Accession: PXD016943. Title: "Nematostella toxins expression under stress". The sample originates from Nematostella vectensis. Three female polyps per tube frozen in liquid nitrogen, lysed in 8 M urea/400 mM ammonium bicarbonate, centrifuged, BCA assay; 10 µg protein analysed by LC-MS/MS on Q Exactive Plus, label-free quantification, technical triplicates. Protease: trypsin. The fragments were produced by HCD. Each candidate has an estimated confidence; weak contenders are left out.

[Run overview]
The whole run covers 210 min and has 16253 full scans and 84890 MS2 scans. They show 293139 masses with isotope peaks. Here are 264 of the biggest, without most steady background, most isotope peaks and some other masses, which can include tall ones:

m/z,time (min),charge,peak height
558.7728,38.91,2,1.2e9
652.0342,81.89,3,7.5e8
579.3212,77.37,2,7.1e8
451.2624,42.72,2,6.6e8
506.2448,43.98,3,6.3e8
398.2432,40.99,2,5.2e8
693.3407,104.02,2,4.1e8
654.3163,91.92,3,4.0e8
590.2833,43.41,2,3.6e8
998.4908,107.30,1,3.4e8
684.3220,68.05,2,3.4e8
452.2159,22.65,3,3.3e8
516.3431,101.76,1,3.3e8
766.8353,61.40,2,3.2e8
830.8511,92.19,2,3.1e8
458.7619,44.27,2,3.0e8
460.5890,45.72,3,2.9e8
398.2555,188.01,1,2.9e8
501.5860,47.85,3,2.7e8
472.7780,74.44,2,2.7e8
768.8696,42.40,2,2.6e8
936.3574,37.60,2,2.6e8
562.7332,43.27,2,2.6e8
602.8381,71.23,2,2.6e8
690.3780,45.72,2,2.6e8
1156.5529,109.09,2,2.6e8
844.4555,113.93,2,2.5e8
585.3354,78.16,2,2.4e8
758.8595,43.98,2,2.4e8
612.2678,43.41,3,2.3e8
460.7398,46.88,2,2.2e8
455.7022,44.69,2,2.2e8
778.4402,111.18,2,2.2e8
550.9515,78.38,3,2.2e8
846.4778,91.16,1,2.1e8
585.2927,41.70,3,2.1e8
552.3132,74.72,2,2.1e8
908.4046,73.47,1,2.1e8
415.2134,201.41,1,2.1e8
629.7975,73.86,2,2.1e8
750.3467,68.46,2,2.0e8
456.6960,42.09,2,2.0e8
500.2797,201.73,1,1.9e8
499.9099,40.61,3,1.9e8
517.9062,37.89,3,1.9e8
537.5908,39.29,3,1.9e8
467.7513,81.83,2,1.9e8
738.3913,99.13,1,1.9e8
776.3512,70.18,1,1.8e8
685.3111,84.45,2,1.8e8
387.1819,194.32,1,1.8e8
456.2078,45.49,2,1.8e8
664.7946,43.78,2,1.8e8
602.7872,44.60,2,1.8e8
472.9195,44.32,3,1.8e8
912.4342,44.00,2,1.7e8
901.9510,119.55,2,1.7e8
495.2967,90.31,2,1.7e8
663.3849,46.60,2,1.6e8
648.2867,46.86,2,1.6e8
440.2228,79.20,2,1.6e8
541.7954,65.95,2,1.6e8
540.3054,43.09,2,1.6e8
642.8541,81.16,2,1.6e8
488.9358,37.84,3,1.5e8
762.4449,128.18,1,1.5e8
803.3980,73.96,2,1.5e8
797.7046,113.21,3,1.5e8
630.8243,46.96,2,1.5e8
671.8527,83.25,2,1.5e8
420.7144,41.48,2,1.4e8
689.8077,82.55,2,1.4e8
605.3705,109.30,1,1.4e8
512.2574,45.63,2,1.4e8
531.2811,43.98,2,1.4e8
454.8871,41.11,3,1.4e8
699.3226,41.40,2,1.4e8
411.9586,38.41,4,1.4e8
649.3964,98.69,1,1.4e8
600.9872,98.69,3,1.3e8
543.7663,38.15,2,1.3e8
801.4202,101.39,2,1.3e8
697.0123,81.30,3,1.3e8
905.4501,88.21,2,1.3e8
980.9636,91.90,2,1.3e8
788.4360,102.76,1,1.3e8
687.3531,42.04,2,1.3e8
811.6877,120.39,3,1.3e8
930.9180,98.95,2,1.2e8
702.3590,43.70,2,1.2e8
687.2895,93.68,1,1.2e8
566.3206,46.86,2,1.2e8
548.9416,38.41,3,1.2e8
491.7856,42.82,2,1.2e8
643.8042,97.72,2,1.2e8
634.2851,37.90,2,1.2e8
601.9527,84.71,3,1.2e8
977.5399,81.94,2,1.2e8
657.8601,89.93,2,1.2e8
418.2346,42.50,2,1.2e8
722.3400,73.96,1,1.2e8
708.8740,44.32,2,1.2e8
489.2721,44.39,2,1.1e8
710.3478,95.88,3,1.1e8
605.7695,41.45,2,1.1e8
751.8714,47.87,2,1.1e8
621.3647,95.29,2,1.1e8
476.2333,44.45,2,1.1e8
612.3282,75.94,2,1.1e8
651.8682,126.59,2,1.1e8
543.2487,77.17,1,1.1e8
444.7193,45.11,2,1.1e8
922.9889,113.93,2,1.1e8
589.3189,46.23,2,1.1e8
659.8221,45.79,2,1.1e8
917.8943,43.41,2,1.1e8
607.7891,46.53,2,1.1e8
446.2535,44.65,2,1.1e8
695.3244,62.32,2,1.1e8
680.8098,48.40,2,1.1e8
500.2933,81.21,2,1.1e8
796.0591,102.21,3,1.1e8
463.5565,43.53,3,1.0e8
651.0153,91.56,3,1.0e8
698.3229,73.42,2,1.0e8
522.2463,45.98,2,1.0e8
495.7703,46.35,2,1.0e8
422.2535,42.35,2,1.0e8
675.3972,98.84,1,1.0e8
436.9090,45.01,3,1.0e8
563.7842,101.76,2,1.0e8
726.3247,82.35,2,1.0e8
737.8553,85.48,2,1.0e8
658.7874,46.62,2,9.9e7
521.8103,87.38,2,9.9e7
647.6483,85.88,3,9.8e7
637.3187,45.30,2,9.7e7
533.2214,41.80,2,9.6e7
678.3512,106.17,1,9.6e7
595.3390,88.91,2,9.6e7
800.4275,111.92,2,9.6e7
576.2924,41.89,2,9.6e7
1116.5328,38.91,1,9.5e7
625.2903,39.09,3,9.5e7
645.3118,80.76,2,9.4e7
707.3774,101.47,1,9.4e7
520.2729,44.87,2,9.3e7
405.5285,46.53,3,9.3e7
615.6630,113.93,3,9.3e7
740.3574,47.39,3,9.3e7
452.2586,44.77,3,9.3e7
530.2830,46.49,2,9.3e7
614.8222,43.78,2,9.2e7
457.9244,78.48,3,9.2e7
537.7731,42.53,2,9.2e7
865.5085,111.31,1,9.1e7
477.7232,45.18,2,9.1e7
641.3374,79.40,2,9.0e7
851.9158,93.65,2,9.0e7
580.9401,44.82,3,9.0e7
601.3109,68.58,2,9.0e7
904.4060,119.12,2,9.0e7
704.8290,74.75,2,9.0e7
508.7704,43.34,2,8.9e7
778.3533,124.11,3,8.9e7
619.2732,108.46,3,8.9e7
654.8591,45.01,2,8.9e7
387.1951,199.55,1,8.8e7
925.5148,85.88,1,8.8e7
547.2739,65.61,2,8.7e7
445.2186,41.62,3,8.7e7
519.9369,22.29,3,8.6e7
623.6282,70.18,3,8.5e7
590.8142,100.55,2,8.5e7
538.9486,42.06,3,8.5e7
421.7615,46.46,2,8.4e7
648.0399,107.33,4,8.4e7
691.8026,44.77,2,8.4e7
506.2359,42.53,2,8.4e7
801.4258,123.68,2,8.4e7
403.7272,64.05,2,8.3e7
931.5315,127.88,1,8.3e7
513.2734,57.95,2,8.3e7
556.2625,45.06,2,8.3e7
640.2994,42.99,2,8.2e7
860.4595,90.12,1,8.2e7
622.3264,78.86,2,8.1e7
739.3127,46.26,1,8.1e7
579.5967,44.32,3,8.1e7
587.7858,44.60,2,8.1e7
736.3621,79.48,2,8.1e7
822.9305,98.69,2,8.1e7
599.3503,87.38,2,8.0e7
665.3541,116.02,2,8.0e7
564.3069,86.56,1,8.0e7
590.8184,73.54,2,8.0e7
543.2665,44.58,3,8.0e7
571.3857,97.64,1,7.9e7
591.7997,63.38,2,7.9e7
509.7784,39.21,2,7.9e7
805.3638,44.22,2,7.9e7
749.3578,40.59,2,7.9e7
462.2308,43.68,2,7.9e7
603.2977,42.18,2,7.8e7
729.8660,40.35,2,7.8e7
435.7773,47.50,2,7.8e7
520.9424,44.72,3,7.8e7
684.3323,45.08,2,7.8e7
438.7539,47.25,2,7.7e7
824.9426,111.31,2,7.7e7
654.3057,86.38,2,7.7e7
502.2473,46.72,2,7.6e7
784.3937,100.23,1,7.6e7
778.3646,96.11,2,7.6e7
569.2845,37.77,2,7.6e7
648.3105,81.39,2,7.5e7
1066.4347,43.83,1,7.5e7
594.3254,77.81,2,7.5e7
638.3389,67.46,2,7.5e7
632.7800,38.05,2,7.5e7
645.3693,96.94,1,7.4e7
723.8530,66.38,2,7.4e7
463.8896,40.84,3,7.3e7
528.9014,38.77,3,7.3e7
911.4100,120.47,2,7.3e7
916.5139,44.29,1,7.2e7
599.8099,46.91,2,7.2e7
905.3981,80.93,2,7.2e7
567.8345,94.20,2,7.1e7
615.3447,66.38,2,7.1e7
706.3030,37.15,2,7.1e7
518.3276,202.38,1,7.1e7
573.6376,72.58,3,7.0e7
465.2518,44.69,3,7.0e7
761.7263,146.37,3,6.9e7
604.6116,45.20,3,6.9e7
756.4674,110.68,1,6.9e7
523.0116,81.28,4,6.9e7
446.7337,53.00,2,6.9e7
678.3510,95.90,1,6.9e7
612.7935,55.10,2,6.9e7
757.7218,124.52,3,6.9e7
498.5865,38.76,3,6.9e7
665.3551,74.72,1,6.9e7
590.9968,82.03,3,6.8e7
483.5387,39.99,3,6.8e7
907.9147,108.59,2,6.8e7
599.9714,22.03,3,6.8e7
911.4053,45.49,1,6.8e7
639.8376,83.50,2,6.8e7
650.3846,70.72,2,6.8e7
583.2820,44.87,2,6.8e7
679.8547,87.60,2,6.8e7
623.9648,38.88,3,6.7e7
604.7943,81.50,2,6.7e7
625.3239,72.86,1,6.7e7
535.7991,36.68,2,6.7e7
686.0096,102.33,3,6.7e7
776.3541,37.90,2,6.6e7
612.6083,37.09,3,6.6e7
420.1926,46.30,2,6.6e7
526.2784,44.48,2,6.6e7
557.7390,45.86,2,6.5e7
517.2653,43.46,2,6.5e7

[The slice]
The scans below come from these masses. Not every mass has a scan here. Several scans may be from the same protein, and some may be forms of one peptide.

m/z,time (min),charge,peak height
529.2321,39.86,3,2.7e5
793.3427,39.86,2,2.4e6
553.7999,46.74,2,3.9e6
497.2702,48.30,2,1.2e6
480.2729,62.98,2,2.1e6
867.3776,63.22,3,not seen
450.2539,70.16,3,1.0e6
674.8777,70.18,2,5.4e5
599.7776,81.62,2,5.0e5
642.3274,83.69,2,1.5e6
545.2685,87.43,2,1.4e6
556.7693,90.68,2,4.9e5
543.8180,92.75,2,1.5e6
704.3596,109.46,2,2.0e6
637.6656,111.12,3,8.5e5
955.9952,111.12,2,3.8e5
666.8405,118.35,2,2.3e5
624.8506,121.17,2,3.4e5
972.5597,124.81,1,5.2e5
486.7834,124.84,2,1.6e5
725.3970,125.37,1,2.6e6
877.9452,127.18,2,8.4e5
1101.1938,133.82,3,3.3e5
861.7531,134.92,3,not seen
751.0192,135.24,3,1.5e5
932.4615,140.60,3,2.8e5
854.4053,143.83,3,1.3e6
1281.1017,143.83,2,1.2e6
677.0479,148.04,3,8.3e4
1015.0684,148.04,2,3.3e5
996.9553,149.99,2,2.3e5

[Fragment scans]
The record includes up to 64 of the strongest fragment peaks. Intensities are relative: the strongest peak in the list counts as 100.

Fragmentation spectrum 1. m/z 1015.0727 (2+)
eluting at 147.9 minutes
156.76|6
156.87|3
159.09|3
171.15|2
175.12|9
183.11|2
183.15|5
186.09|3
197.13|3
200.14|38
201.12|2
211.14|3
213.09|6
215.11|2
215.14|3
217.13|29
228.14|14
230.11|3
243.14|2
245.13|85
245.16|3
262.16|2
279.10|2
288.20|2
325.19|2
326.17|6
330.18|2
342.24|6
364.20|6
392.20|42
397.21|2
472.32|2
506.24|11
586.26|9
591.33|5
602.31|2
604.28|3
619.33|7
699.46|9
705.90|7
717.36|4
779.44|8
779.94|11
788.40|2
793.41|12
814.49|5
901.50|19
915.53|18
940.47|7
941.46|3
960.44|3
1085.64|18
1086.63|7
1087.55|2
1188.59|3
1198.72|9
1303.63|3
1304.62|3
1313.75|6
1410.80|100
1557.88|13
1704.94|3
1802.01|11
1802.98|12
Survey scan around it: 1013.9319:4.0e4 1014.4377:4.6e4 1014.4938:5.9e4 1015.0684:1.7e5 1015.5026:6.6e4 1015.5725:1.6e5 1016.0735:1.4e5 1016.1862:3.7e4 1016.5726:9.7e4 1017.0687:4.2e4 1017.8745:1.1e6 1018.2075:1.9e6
Ions assigned: y1 175.12 | y2 288.20 | y4 472.32 | y6 699.46 | y7 814.49 | y8 915.53 | y10 1085.64 | y11 1198.72 | y12 1313.75 | y13 1410.80 | y13^2 705.90 | y14 1557.88 | y14^2 779.44 | y15 1704.94 | y16 1802.01 | y16^2 901.50 | b2 228.14 | b3 325.19 | b5 619.33 | b5-17 602.31 | a2 200.14 | a5 591.33 | int VT-18 183.11 | int IP-28 183.15 | int VT 201.12 | int IP 211.14 | int PD 213.09 | int PF-28 217.13 | int PF 245.13 | int PDL 326.17 | int PFF 392.20 | int PDLA 397.21 | int PFFPD 604.28 | y14^2 iso1 779.94
First choice: NIPFFPDLAVTDQVALLR, 90%
Protein: Uncharacterized protein (NEMVEDRAFT_v1g189134, A7SF49)

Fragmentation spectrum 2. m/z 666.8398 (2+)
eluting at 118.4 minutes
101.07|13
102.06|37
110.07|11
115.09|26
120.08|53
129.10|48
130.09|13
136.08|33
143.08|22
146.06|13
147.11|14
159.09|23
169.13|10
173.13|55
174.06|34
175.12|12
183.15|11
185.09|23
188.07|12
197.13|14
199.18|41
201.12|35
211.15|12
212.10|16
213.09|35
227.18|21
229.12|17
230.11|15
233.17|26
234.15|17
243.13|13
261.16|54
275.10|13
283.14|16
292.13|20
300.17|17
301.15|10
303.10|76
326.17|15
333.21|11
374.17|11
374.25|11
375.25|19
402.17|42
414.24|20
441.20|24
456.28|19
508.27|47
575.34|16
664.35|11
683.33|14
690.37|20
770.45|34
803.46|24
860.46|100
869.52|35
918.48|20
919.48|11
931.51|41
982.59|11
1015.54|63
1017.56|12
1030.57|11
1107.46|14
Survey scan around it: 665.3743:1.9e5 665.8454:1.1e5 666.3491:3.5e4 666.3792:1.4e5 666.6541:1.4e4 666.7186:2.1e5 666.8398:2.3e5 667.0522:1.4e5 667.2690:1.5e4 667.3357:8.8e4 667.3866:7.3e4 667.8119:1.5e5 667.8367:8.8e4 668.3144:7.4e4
Ions assigned: y1 175.12 | y5 664.35 | y7 860.46 | y8 931.51 | y9 1030.57 | b1 174.06 | b2 303.10 | b3 402.17 | a1 146.06 | a3 374.17 | immonium E 102.06 | immonium W 159.09
First choice: [Acetyl]-MEVAPVTTWTR, 99%
Protein: Uncharacterized protein (NEMVEDRAFT_v1g189134, A7SF49)

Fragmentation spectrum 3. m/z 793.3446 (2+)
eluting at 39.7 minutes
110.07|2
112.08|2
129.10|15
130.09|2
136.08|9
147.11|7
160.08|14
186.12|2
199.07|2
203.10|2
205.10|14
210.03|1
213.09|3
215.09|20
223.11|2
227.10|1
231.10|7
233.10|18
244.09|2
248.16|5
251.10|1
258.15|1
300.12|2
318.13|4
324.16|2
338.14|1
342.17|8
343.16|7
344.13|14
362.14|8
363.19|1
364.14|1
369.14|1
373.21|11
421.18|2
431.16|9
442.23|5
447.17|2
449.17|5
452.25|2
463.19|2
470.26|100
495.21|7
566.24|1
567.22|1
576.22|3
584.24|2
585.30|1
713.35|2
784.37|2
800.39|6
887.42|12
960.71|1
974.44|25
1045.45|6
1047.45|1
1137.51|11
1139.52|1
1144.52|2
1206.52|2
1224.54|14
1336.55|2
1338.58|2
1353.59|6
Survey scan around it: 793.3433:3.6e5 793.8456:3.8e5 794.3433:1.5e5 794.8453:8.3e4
Ions assigned: y1 147.11 | y3 373.21 | y4 470.26 | y6 713.35 | y7 800.39 | y8 887.42 | y9 974.44 | y10 1137.51 | y11 1224.54 | y12 1353.59 | b2 233.10 | b3 362.14 | b4 449.17 | y1-18 129.10 | y1-17 130.09 | y2-18 258.15 | y4-18 452.25 | y11-18 1206.52 | y12-17 1336.55 | b2-18 215.09 | b3-18 344.13 | b4-18 431.16 | a2 205.10 | a4 421.18 | int TE-28 203.10 | int DP 213.09 | int SY-28 223.11 | int PE 227.10 | int TE 231.10 | int QD 244.09 | int SY 251.10 | int TES-18 300.12 | int TES 318.13 | int PPE 324.16 | int SYS 338.14 | immonium Y 136.08
First choice: MTESYSSSQDPPEK, 99%
Protein: E1 ubiquitin-activating enzyme (NEMVEDRAFT_v1g129964, A7SSG6)

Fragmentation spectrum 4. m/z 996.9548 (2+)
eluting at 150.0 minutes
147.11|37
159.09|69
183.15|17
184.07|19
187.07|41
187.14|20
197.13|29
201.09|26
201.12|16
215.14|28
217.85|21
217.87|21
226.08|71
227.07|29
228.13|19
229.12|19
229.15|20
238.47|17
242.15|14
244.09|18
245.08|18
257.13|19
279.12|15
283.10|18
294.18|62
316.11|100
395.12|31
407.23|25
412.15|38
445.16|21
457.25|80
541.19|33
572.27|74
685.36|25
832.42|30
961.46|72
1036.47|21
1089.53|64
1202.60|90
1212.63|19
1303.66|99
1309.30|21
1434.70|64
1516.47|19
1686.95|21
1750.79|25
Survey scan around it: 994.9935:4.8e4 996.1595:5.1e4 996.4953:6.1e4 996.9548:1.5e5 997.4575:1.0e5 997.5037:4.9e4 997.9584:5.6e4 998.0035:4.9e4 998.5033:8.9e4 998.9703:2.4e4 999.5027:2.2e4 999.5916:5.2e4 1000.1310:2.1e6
Ions assigned: y1 147.11 | y2 294.18 | y3 457.25 | y4 572.27 | y5 685.36 | y6 832.42 | y7 961.46 | y8 1089.53 | y9 1202.60 | y10 1303.66 | y11 1434.70 | b2 244.09 | b2-18 226.08 | b2-17 227.07 | b3-18 283.10 | b4-18 412.15 | b5-18 541.19 | int GE 187.07 | int TL-28 187.14 | int TL-18 197.13 | int ID-28 201.12 | int TL 215.14 | int ID 229.12 | int GEE 316.11
First choice: ENGEEMTLQEFIDYFK, 99%
Protein: E1 ubiquitin-activating enzyme (NEMVEDRAFT_v1g129964, A7SSG6)

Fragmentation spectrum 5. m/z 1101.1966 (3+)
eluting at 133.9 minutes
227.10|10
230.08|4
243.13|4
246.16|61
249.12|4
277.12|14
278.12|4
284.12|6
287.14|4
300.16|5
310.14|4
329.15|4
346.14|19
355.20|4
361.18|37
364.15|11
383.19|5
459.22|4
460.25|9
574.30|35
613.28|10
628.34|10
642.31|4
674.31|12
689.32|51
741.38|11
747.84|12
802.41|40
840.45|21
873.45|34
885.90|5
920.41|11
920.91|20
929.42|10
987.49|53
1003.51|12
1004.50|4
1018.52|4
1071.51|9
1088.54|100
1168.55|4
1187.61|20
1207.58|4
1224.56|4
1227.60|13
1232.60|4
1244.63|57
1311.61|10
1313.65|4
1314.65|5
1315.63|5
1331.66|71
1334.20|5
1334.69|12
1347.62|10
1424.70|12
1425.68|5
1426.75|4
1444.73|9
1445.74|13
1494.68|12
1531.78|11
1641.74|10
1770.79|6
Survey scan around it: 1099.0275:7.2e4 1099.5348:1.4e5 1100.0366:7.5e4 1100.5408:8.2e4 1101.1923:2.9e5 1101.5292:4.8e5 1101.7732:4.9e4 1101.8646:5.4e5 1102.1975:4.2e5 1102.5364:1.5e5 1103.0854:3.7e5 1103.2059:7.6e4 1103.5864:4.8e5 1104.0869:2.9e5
Ions assigned: y2 246.16 | y3 361.18 | y4 460.25 | y5 574.30 | y6 689.32 | y7 802.41 | y8 873.45 | y9 987.49 | y10 1088.54 | y11 1187.61 | y12 1244.63 | y13 1331.66 | y14 1444.73 | y15 1531.78 | b4 383.19 | b6 613.28 | b7 741.38 | b8 840.45 | b9 1003.51 | b11 1232.60 | b12 1347.62 | b12^2 674.31 | b13 1494.68 | b13^2 747.84 | b14 1641.74 | b15 1770.79 | b15^2 885.90 | b16^2 929.42 | y10-17 1071.51 | y12-17 1227.60 | y13-18 1313.65 | y13-17 1314.65 | b16-18^2 920.41 | b16-17^2 920.91 | a4 355.20 | int PE 227.10 | int ND 230.08 | int FE-28 249.12 | int FE 277.12 | int YN 278.12 | int GPE 284.12 | int TNA 287.14 | int ALD 300.16 | int DNV 329.15 | int FES-18 346.14 | int FES 364.15 | y14 iso1 1445.74
First choice: VGPETEKVYNDDFFESLSGVTNALDNVDAR, 99%
Protein: E1 ubiquitin-activating enzyme (NEMVEDRAFT_v1g129964, A7SSG6)

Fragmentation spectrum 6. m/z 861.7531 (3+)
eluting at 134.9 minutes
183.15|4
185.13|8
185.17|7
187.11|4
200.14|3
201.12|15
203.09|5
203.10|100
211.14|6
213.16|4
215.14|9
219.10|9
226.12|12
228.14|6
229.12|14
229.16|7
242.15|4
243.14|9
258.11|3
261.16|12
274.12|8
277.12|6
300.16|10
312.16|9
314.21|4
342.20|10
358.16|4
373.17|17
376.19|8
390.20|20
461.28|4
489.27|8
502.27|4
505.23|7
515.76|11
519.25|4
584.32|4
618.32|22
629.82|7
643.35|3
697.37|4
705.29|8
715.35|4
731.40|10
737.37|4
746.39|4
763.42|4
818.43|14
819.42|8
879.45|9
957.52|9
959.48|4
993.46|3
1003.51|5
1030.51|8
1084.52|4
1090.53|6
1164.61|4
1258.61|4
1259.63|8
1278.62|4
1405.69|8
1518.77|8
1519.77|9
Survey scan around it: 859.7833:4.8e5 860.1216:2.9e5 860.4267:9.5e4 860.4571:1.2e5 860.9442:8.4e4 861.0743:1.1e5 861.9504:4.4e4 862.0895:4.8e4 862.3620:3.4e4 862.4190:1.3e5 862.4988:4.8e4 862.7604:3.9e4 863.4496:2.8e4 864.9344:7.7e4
Ions assigned: y7 818.43 | y9 1003.51 | y10 1090.53 | y12 1278.62 | b2 242.15 | b6 763.42 | b6-17 746.39
First choice: QLLFNFPADQMTSSGQPFWSGPK, 70%
Protein: E1 ubiquitin-activating enzyme (NEMVEDRAFT_v1g129964, A7SSG6), if the peptide is right

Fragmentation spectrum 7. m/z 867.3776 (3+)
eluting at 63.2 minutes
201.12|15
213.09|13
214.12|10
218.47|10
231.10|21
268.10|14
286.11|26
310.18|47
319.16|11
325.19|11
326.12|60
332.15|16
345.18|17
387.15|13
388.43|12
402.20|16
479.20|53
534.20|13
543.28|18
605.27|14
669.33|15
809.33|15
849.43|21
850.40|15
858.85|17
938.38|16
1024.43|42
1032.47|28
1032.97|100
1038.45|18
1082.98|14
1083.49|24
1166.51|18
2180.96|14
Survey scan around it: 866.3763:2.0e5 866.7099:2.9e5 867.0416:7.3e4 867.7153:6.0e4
Ions assigned: y3 319.16 | y4 479.20 | y7 809.33 | y8 938.38 | y18^2 1032.47 | y19^2 1082.98 | b5 534.20 | y4-18^2 231.10 | b3-18 286.11 | int TET 332.15 | int SEK 345.18 | y18^2 iso1 1032.97
First choice: DSTETPEDSEKNVQVEC[Carbamidomethyl]AVC[Carbamidomethyl]GDK picked at isotope +3, 45%; DSTETPEDSEKNVQ[Deamidated]VEC[Carbamidomethyl]AVC[Carbamidomethyl]GDK picked at isotope +2, 30%; DSTETPEDSEKN[Deamidated]VQVEC[Carbamidomethyl]AVC[Carbamidomethyl]GDK picked at isotope +2, 15%
Protein: Uncharacterized protein (NEMVEDRAFT_v1g189134, A7SF49)

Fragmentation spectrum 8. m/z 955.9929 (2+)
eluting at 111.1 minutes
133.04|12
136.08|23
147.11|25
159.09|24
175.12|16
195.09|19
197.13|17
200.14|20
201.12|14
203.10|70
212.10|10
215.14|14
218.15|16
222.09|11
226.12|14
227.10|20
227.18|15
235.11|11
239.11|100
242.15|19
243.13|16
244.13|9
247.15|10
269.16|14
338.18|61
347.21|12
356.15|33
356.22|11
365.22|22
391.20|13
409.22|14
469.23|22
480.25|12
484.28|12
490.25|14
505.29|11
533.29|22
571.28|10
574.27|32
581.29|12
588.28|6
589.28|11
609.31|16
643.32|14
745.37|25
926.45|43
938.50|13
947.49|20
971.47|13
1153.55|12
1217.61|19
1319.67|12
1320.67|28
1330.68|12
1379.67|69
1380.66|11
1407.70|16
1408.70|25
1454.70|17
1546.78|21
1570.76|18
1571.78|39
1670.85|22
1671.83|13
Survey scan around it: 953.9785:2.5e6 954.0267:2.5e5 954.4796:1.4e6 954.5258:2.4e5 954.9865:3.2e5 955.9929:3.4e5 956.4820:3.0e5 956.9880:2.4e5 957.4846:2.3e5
Ions assigned: y1 147.11 | y2 218.15 | y3 365.22 | y4 480.25 | y5 581.29 | b6 745.37 | b8 971.47 | b10 1217.61 | b10^2 609.31 | b11 1330.68 | b13 1546.78 | y2-18 200.14 | y2-17 201.12 | y3-18 347.21 | y12-18 1408.70 | prec-17^2 947.49
First choice: RQSLMEPEFVLTDFAK, 99%
Protein: E1 ubiquitin-activating enzyme (NEMVEDRAFT_v1g129964, A7SSG6)

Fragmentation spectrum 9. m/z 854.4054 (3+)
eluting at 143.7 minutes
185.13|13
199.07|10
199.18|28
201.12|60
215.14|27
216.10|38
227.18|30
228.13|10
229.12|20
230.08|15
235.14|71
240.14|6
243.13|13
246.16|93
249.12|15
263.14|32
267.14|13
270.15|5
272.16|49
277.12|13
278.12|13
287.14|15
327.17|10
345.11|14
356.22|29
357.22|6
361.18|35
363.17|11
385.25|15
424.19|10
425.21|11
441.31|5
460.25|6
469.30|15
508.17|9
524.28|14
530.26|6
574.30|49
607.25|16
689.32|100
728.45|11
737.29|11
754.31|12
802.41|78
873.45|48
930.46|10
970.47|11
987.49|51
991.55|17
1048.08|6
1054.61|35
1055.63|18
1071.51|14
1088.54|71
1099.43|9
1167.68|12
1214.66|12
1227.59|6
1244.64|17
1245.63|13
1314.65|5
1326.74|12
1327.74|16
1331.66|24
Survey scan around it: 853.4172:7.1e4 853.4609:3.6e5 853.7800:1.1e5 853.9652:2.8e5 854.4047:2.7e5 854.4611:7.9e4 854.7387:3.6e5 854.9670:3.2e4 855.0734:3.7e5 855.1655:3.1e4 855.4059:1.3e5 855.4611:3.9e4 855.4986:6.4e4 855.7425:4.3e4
Against scan 5, this peptide measures about 740.37 Da lighter. Recurring here: scan 5's y5, y6, y7, y8, y9, y10, y12 and y13. Shifted by that mass: that scan's b9 to 263.14 (b2 here), b12 to 607.25 (b5 here), b13 to 754.31 (b6 here).
Ions assigned: y2 246.16 | y3 361.18 | y4 460.25 | y5 574.30 | y6 689.32 | y7 802.41 | y8 873.45 | y9 987.49 | y10 1088.54 | y12 1244.64 | y13 1331.66 | b2 263.14 | b5 607.25 | b6 754.31 | y9-17 970.47 | y10-17 1071.51 | y12-17 1227.59 | y13-17 1314.65 | b6-17 737.29 | b9-18 1099.43 | a2 235.14 | int AL 185.13 | int SL 201.12 | int TN 216.10 | int LD 229.12 | int ND 230.08 | int FE-28 249.12 | int FE 277.12 | int YN 278.12 | int TNA 287.14 | int NDD 345.11 | int LSGV 357.22 | int FFE 424.19 | int YNDD 508.17
First choice: VYNDDFFESLSGVTNALDNVDAR, 99%
Protein: E1 ubiquitin-activating enzyme (NEMVEDRAFT_v1g129964, A7SSG6)

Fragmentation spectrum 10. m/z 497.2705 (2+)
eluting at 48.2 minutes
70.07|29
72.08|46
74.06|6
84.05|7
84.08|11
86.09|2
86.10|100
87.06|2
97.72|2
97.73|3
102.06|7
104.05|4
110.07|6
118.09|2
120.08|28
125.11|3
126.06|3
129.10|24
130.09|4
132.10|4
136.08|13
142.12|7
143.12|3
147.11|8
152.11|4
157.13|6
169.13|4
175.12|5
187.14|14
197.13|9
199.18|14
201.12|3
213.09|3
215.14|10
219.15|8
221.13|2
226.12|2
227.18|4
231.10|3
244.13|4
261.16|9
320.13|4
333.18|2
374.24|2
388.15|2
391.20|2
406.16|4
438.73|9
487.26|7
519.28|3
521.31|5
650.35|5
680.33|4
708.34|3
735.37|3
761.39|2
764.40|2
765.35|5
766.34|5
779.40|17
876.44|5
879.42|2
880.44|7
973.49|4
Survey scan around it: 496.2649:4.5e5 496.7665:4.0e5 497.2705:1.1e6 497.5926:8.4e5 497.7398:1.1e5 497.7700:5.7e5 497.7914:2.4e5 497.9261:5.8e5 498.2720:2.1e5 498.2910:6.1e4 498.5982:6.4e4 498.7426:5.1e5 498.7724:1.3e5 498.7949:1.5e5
Ions assigned: y1 147.11 | y2 261.16 | y3 374.24 | y4 521.31 | y5 650.35 | y6 779.40 | y7 880.44 | b2 215.14 | y1-18 129.10 | y1-17 130.09 | y2-17 244.13 | y6-18 761.39 | b2-18 197.13 | a2 187.14 | int TE-18 213.09 | int TE 231.10 | int EEF-18 388.15 | int EEF 406.16 | immonium T 74.06 | immonium E-18 84.05 | immonium K-17 84.08 | immonium L/I 86.10 | immonium N 87.06 | immonium E 102.06 | immonium F 120.08
First choice: LTEEFINK, 99%
Protein: E1 ubiquitin-activating enzyme (NEMVEDRAFT_v1g129964, A7SSG6)

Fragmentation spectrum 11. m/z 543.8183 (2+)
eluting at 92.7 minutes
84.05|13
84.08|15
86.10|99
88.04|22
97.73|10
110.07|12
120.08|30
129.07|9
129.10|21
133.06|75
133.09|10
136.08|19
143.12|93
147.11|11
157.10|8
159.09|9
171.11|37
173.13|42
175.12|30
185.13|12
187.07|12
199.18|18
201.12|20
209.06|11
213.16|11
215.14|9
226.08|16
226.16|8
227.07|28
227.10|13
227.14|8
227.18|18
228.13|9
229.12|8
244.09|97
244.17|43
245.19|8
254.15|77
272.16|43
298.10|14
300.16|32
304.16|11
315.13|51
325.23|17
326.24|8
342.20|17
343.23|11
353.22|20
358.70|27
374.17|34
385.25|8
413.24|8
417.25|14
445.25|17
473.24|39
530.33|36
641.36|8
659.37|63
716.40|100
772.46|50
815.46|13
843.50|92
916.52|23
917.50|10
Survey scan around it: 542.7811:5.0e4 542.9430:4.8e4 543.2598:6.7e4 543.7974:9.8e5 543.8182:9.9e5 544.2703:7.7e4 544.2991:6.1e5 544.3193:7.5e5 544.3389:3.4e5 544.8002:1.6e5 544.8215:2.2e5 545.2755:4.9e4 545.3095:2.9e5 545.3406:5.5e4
Ions assigned: y1 147.11 | y2 244.17 | y3 343.23 | y6 716.40 | y6^2 358.70 | y7 815.46 | y8 916.52 | b2 171.11 | b3 272.16 | y1-18 129.10 | y2-18 226.16 | y2-17 227.14 | y3-18 325.23 | b3-18 254.15 | b4-18 353.22 | a2 143.12 | int PEF 374.17 | int VPEF 473.24 | immonium E-18 84.05 | immonium K-17 84.08 | immonium L/I 86.10 | immonium F 120.08
First choice: GITVPEFVPK, 99%
Protein: E1 ubiquitin-activating enzyme (NEMVEDRAFT_v1g129964, A7SSG6)
Apparently also in the isolation window: DQALELLER, charge 2, m/z 543.80; its peaks: y1 175.12 | b2 244.09 | y2 304.16 | b3 315.13 | y3 417.25 | y4 530.33 | y5 659.37 | y6 772.46 | y7 843.50

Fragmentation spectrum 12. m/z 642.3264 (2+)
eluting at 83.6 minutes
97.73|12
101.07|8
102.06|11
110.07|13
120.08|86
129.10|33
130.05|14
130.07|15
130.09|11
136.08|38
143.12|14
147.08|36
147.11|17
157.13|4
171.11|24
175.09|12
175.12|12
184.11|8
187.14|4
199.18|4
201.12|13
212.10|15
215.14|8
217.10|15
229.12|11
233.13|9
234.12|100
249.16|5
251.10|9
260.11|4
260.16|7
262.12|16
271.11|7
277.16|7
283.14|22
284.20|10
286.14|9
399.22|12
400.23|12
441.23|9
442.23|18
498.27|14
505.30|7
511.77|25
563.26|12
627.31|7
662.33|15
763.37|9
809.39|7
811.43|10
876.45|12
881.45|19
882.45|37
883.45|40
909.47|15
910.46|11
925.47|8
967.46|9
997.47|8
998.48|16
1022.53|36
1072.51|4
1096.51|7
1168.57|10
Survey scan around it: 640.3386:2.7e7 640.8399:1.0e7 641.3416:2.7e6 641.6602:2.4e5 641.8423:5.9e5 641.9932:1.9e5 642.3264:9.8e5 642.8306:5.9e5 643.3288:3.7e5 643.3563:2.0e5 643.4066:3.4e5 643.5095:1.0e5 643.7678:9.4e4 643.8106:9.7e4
Ions assigned: y1 147.08 | y2 260.16 | y4 498.27 | y5 627.31 | y7 811.43 | y8 925.47 | y9 1022.53 | y9^2 511.77 | b2 262.12 | y1-17 130.05 | a2 234.12 | int PNA 283.14 | int PNAIEH 662.33 | immonium Q 101.07 | immonium E 102.06 | immonium H 110.07 | immonium F 120.08
First choice: NFPNAIEHTLQ, 99%
Protein: E1 ubiquitin-activating enzyme (NEMVEDRAFT_v1g129964, A7SSG6)

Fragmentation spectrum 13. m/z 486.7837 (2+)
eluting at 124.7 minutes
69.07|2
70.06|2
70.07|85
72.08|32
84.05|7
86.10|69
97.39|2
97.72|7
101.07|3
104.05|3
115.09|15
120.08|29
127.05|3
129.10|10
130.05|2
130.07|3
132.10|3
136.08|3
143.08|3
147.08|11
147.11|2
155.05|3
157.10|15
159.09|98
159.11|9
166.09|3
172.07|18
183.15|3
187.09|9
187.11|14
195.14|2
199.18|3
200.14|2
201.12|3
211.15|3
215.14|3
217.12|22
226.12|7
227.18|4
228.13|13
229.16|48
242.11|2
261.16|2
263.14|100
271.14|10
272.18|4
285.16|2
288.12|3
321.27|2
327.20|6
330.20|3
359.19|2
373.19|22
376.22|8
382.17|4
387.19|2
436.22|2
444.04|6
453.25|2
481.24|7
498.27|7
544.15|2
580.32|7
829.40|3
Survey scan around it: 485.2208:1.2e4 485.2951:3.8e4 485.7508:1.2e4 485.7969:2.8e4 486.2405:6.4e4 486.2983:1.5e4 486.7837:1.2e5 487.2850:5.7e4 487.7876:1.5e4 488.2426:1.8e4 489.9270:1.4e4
Ions assigned: y1 166.09 | y2 263.14 | y3 376.22 | b2 172.07 | b3 271.14 | b5 498.27 | b2-17 155.05 | b4-17 382.17 | b5-17 481.24 | b6-17 580.32 | int LP-28 183.15 | int VQ-28 200.14 | int LP 211.15 | int VQ 228.13 | int VQV 327.20 | immonium P 70.07 | immonium V 72.08 | immonium Q-17 84.05 | immonium L/I 86.10 | immonium Q 101.07 | immonium F 120.08
First choice: GNVQVVLPF, 99%
Protein: E1 ubiquitin-activating enzyme (NEMVEDRAFT_v1g129964, A7SSG6)

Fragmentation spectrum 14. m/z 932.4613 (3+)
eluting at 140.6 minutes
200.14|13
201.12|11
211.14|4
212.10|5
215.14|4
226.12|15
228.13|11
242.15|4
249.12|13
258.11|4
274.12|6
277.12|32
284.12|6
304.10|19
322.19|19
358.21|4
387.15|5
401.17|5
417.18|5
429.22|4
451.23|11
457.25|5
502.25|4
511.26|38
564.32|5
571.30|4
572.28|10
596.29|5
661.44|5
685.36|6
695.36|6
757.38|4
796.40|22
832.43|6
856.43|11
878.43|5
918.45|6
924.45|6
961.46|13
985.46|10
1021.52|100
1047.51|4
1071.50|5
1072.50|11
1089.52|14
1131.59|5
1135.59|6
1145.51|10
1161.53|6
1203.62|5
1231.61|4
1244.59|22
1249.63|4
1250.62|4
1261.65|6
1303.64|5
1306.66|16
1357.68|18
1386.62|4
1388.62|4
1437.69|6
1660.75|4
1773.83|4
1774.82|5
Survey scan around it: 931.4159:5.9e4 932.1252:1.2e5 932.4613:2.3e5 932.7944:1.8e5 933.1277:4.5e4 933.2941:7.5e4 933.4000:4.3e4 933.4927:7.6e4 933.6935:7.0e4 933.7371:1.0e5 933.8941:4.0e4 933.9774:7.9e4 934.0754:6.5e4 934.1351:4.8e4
Ions assigned: y3 457.25 | y4 572.28 | y5 685.36 | y6 832.43 | y7 961.46 | y8 1089.52 | y10 1303.64 | b2 277.12 | b11 1231.61 | y8-18 1071.50 | y8-17 1072.50 | y21-18^2 1250.62 | a2 249.12
First choice: FEVQGIKENGEEMTLQEFIDYFK picked at isotope +1, 85%
Protein: E1 ubiquitin-activating enzyme (NEMVEDRAFT_v1g129964, A7SSG6)
Apparently also in the isolation window: GIDDVTWDKDVIMGDLPQTMIEFR, charge 3, m/z 932.12; its peaks: y2 322.19 | b4 401.17 | y3 451.23 | y4 564.32 | y5 695.36 | y6 796.40 | y8 1021.52 | b10 1145.51 | y10 1249.63 | y12 1437.69 | b15 1660.75 | b16 1773.83

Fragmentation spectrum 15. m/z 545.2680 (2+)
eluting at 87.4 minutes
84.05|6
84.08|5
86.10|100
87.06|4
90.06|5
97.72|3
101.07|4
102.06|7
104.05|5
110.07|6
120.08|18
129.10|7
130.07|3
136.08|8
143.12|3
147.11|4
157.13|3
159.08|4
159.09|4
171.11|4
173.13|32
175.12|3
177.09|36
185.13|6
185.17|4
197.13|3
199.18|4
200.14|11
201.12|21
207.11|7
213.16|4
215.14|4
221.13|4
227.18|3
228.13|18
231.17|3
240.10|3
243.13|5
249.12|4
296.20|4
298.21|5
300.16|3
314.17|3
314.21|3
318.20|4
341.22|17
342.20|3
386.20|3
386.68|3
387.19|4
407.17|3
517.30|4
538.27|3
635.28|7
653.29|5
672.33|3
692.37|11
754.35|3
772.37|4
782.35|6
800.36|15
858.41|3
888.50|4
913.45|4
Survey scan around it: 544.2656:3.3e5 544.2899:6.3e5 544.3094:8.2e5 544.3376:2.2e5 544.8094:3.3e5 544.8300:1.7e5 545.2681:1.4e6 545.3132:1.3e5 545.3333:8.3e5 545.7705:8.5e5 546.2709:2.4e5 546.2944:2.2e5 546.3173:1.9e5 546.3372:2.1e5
Ions assigned: y1 90.06 | y2 177.09 | b5 538.27 | b6 653.29 | b7 800.36 | b8 913.45 | b4-18 407.17 | b6-18 635.28 | b7-18 782.35 | a1 102.06 | a2 159.08 | a7 772.37 | int IS-28 173.13 | int IS 201.12 | immonium E-18 84.05 | immonium L/I 86.10 | immonium H 110.07 | immonium F 120.08
First choice: EGTHLDFISA, 99%
Protein: E1 ubiquitin-activating enzyme (NEMVEDRAFT_v1g129964, A7SSG6)

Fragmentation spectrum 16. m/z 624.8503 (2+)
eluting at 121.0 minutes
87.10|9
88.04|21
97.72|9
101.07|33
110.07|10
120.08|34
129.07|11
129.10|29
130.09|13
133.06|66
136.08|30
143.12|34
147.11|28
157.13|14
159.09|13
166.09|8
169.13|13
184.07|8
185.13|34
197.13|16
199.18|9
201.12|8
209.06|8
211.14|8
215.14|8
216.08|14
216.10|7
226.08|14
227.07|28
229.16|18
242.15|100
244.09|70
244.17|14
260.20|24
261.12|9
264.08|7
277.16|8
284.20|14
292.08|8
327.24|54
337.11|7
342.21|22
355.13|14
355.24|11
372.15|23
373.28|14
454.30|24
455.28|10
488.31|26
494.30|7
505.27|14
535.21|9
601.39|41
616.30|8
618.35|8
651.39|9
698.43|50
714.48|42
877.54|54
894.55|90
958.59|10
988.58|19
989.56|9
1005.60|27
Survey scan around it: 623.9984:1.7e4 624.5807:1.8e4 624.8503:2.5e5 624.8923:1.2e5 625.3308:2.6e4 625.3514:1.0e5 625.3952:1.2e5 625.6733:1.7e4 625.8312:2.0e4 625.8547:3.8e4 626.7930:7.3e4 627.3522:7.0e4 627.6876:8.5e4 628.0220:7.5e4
Ions assigned: y1 147.11 | y2 260.20 | y3 373.28 | y4 488.31 | y5 601.39 | y6 714.48 | y7 877.54 | y8 1005.60 | b2 244.09 | b3 372.15 | b4 535.21 | y1-18 129.10 | y1-17 130.09 | y8-17 988.58 | y8-18^2 494.30 | b2-18 226.08 | b2-17 227.07 | b3-17 355.13 | a1 88.04 | a2 216.10 | int ILD 342.21 | int YILD 505.27 | immonium Q 101.07 | immonium Y 136.08
First choice: DQQYILDILK, 99%
Protein: E1 ubiquitin-activating enzyme (NEMVEDRAFT_v1g129964, A7SSG6)

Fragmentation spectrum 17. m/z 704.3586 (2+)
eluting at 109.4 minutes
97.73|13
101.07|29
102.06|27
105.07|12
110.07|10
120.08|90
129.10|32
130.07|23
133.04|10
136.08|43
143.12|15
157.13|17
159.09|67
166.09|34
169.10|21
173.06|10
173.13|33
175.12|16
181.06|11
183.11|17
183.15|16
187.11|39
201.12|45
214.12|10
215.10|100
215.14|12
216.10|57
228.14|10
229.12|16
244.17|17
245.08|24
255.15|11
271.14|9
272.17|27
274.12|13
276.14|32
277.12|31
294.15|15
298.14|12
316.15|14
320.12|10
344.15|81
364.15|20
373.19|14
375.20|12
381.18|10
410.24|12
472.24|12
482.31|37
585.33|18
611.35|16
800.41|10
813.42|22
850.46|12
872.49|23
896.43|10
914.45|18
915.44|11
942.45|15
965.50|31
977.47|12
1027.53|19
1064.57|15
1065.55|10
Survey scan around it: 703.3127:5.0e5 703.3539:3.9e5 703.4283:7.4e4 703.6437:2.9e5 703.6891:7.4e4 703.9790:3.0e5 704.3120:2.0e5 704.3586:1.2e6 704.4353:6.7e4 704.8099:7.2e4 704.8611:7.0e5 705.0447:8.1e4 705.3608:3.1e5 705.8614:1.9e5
Ions assigned: y1 166.09 | y2 294.15 | y3 381.18 | y8 965.50 | y9 1064.57 | b2 215.10 | b3 344.15 | b8 914.45 | b9 1027.53 | y2-18 276.14 | y2-17 277.12 | y3-17 364.15 | b8-18 896.43 | a2 187.11 | a3 316.15 | int DDKL 472.24 | immonium Q 101.07 | immonium E 102.06 | immonium F 120.08
First choice: VDEVDDKLLSQF, 99%
Protein: E1 ubiquitin-activating enzyme (NEMVEDRAFT_v1g129964, A7SSG6)

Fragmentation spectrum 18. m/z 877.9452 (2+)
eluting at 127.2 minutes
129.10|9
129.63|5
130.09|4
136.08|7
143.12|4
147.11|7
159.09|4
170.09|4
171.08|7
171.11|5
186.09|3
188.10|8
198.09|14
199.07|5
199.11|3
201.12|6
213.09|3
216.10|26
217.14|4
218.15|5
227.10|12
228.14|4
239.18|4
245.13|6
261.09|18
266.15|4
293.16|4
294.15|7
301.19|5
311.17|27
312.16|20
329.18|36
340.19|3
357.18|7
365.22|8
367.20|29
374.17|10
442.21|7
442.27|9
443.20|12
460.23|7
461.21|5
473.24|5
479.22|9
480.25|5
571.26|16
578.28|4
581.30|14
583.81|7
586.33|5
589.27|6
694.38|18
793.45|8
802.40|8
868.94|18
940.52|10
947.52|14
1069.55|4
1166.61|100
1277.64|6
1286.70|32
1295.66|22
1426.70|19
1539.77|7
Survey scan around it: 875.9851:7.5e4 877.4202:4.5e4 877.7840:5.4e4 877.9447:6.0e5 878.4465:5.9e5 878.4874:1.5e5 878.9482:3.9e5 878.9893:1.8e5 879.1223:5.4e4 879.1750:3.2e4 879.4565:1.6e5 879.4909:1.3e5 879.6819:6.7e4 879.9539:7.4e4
Relative to scan 8, this peptide measures about 156.10 Da lighter. Shared peaks include that scan's y1, y2, y3, y4 and y5. Moved by the same mass: scan 8's b6 to 589.27 (b5 here).
Ions assigned: y1 147.11 | y2 218.15 | y3 365.22 | y4 480.25 | y5 581.30 | y6 694.38 | y7 793.45 | y8 940.52 | y9 1069.55 | y10 1166.61 | y10^2 583.81 | y11 1295.66 | y12 1426.70 | y13 1539.77 | b2 216.10 | b3 329.18 | b4 460.23 | b5 589.27 | y1-18 129.10 | y1-17 130.09 | y2-17 201.12 | y11-18 1277.64 | b2-18 198.09 | b2-17 199.07 | b3-18 311.17 | b3-17 312.16 | b4-18 442.21 | b4-17 443.20 | b5-18 571.26 | a2 188.10 | a3 301.19 | prec-18^2 868.94 | int EP-28 199.11 | int LM-28 217.14 | int EP 227.10 | int LM 245.13 | int ME 261.09 | int LME 374.17 | int SLME 461.21 | int PEFV 473.24 | int PEFVL 586.33
First choice: QSLMEPEFVLTDFAK, 99%
Protein: E1 ubiquitin-activating enzyme (NEMVEDRAFT_v1g129964, A7SSG6)

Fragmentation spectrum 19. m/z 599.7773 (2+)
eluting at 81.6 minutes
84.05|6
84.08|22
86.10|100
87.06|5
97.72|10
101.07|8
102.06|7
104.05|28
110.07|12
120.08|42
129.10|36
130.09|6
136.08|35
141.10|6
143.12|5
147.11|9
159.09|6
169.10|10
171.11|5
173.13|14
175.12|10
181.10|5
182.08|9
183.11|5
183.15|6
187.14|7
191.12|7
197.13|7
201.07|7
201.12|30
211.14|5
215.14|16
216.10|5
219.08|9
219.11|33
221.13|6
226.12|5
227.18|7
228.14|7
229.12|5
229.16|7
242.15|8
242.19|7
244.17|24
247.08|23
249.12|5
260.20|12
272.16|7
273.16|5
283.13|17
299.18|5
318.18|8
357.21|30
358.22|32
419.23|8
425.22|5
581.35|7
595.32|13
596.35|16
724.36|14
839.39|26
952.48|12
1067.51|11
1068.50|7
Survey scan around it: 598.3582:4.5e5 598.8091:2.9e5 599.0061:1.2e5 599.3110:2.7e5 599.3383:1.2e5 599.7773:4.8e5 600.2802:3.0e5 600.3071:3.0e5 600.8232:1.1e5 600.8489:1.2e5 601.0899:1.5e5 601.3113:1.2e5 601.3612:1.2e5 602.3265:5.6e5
Ions assigned: y1 175.12 | y3 425.22 | y5 595.32 | y6 724.36 | y7 839.39 | y8 952.48 | y9 1067.51 | b2 247.08 | a2 219.08 | immonium E-18 84.05 | immonium L/I 86.10 | immonium E 102.06 | immonium M 104.05 | immonium Y 136.08
First choice: MDIDEGLYSR, 99%
Protein: E1 ubiquitin-activating enzyme (NEMVEDRAFT_v1g129964, A7SSG6)

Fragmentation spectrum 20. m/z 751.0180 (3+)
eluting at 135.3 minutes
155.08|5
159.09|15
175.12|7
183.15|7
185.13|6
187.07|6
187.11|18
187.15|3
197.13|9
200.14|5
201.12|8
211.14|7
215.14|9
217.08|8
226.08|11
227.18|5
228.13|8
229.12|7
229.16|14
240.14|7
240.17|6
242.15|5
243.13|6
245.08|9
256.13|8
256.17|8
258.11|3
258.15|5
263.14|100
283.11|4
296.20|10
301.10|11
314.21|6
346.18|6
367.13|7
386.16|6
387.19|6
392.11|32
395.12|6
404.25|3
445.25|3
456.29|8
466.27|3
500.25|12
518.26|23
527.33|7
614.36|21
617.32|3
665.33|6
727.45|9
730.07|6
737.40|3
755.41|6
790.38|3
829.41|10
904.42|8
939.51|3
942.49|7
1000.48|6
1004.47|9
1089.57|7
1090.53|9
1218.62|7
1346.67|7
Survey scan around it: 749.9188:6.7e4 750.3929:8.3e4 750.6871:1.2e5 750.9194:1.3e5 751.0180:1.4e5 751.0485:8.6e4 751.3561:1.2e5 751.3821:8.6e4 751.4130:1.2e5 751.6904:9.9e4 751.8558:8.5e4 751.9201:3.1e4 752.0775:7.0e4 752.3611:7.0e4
Ions assigned: y3 404.25 | y6 829.41 | y7 942.49 | y8 1089.57 | y9 1218.62 | y10 1346.67 | y2-18 258.15 | y10-17^2 665.33 | b2-18 226.08 | b3-18 283.11
First choice: ENGEEMTLQEFIDYFKEK picked at isotope +1, 75%; EN[Deamidated]GEEMTLQEFIDYFKEK, 15%
Protein: E1 ubiquitin-activating enzyme (NEMVEDRAFT_v1g129964, A7SSG6)

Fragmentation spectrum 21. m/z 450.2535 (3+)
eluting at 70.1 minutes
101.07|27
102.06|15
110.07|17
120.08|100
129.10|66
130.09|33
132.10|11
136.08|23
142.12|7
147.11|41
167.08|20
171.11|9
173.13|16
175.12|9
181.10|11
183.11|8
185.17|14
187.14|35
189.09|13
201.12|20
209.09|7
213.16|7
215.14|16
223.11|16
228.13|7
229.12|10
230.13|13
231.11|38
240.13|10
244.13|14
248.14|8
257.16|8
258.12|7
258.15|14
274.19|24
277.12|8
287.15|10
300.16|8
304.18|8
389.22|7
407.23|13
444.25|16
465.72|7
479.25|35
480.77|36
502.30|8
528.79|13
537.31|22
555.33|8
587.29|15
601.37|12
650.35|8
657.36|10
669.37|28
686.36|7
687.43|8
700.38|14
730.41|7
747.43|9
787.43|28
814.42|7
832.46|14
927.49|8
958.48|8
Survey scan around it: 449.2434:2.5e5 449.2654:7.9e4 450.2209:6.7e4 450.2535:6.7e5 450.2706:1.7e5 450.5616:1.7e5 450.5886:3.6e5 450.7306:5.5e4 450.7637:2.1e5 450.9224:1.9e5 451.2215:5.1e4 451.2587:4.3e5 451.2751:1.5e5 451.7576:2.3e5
Ions assigned: y1 147.11 | y6 657.36 | y7^2 407.23 | y8^2 480.77 | y9^2 537.31 | b3 389.22 | y1-18 129.10 | y1-17 130.09 | y2-18 257.16 | y2-17 258.15 | b2-18 258.12 | b8-17 958.48 | b8-18^2 479.25 | b9-18^2 528.79 | a1 101.07 | a2 248.14 | prec-18^3 444.25 | immonium F 120.08
First choice: QFLFRPADVQK, 99%
Protein: E1 ubiquitin-activating enzyme (NEMVEDRAFT_v1g129964, A7SSG6)

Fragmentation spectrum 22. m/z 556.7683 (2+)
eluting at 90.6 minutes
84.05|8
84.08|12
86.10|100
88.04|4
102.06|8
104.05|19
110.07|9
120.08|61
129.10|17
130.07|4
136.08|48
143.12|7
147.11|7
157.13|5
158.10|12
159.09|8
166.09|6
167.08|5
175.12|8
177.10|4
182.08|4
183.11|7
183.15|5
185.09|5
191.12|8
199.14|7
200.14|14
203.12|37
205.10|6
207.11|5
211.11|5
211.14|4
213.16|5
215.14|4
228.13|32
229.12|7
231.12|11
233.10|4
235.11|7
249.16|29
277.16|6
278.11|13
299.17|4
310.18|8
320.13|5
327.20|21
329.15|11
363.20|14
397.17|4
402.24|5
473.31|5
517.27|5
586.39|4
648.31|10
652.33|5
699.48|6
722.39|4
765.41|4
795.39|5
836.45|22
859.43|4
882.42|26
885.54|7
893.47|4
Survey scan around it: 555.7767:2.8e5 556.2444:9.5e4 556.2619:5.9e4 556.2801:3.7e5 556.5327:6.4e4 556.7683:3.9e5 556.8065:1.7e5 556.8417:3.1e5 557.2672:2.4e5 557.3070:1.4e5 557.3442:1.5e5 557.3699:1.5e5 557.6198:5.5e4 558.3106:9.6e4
Ions assigned: y1 175.12 | y3 402.24 | y4 517.27 | y5 648.31 | y6 795.39 | y7 882.42 | b2 231.12 | a2 203.12 | immonium L/I 86.10 | immonium D 88.04 | immonium M 104.05 | immonium F 120.08
First choice: MVSFMDNIR, 99%
Protein: Uncharacterized protein (NEMVEDRAFT_v1g189134, A7SF49)

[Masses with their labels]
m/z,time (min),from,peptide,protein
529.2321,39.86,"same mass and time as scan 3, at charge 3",MTESYSSSQDPPEK,E1 ubiquitin-activating enzyme (A7SSG6)
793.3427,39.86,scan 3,MTESYSSSQDPPEK,E1 ubiquitin-activating enzyme (A7SSG6)
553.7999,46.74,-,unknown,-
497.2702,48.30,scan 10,LTEEFINK,E1 ubiquitin-activating enzyme (A7SSG6)
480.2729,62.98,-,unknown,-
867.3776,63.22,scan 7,DSTETPEDSEKNVQVEC[Carbamidomethyl]AVC[Carbamidomethyl]GDK picked at isotope +3 (uncertain),Uncharacterized protein (A7SF49)
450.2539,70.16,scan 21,QFLFRPADVQK,E1 ubiquitin-activating enzyme (A7SSG6)
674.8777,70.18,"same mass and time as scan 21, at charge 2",QFLFRPADVQK,E1 ubiquitin-activating enzyme (A7SSG6)
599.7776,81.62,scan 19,MDIDEGLYSR,E1 ubiquitin-activating enzyme (A7SSG6)
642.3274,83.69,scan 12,NFPNAIEHTLQ,E1 ubiquitin-activating enzyme (A7SSG6)
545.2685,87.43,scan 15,EGTHLDFISA,E1 ubiquitin-activating enzyme (A7SSG6)
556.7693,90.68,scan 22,MVSFMDNIR,Uncharacterized protein (A7SF49)
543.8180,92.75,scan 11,GITVPEFVPK,E1 ubiquitin-activating enzyme (A7SSG6)
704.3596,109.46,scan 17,VDEVDDKLLSQF,E1 ubiquitin-activating enzyme (A7SSG6)
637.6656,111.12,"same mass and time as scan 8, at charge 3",RQSLMEPEFVLTDFAK,E1 ubiquitin-activating enzyme (A7SSG6)
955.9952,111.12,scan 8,RQSLMEPEFVLTDFAK,E1 ubiquitin-activating enzyme (A7SSG6)
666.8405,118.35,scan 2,[Acetyl]-MEVAPVTTWTR,Uncharacterized protein (A7SF49)
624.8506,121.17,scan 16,DQQYILDILK,E1 ubiquitin-activating enzyme (A7SSG6)
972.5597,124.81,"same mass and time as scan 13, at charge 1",GNVQVVLPF,E1 ubiquitin-activating enzyme (A7SSG6)
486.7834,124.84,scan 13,GNVQVVLPF,E1 ubiquitin-activating enzyme (A7SSG6)
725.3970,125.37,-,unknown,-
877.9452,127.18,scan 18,QSLMEPEFVLTDFAK,E1 ubiquitin-activating enzyme (A7SSG6)
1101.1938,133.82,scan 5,VGPETEKVYNDDFFESLSGVTNALDNVDAR,E1 ubiquitin-activating enzyme (A7SSG6)
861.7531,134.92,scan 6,QLLFNFPADQMTSSGQPFWSGPK (uncertain),"E1 ubiquitin-activating enzyme (A7SSG6), if the peptide is right"
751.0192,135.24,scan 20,ENGEEMTLQEFIDYFKEK picked at isotope +1 (uncertain),E1 ubiquitin-activating enzyme (A7SSG6)
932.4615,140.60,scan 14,FEVQGIKENGEEMTLQEFIDYFK picked at isotope +1,E1 ubiquitin-activating enzyme (A7SSG6)
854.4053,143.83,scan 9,VYNDDFFESLSGVTNALDNVDAR,E1 ubiquitin-activating enzyme (A7SSG6)
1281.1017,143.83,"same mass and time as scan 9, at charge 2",VYNDDFFESLSGVTNALDNVDAR,E1 ubiquitin-activating enzyme (A7SSG6)
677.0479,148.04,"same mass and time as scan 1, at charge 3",NIPFFPDLAVTDQVALLR,Uncharacterized protein (A7SF49)
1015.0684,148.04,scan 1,NIPFFPDLAVTDQVALLR,Uncharacterized protein (A7SF49)
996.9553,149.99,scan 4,ENGEEMTLQEFIDYFK,E1 ubiquitin-activating enzyme (A7SSG6)

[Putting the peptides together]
- Scans 1, 2, 7 and 22: 4 peptides of Uncharacterized protein (NEMVEDRAFT_v1g189134, A7SF49). These scans cover residues 1-34, 181-198 and 237-245 of its 366 residues.
- Scans 3, 4, 5, 8, 9, 10, 11, 12, 13, 14, 15, 16, 17, 18, 19, 20 and 21: 17 peptides of E1 ubiquitin-activating enzyme (NEMVEDRAFT_v1g129964, A7SSG6). These scans cover residues 1-10, 104-111, 260-275, 326-337, 466-476, 502-531, 555-577, 586-596, 708-717, 733-752 and 907-931 of its 1007 residues. Scan 6 may belong here too.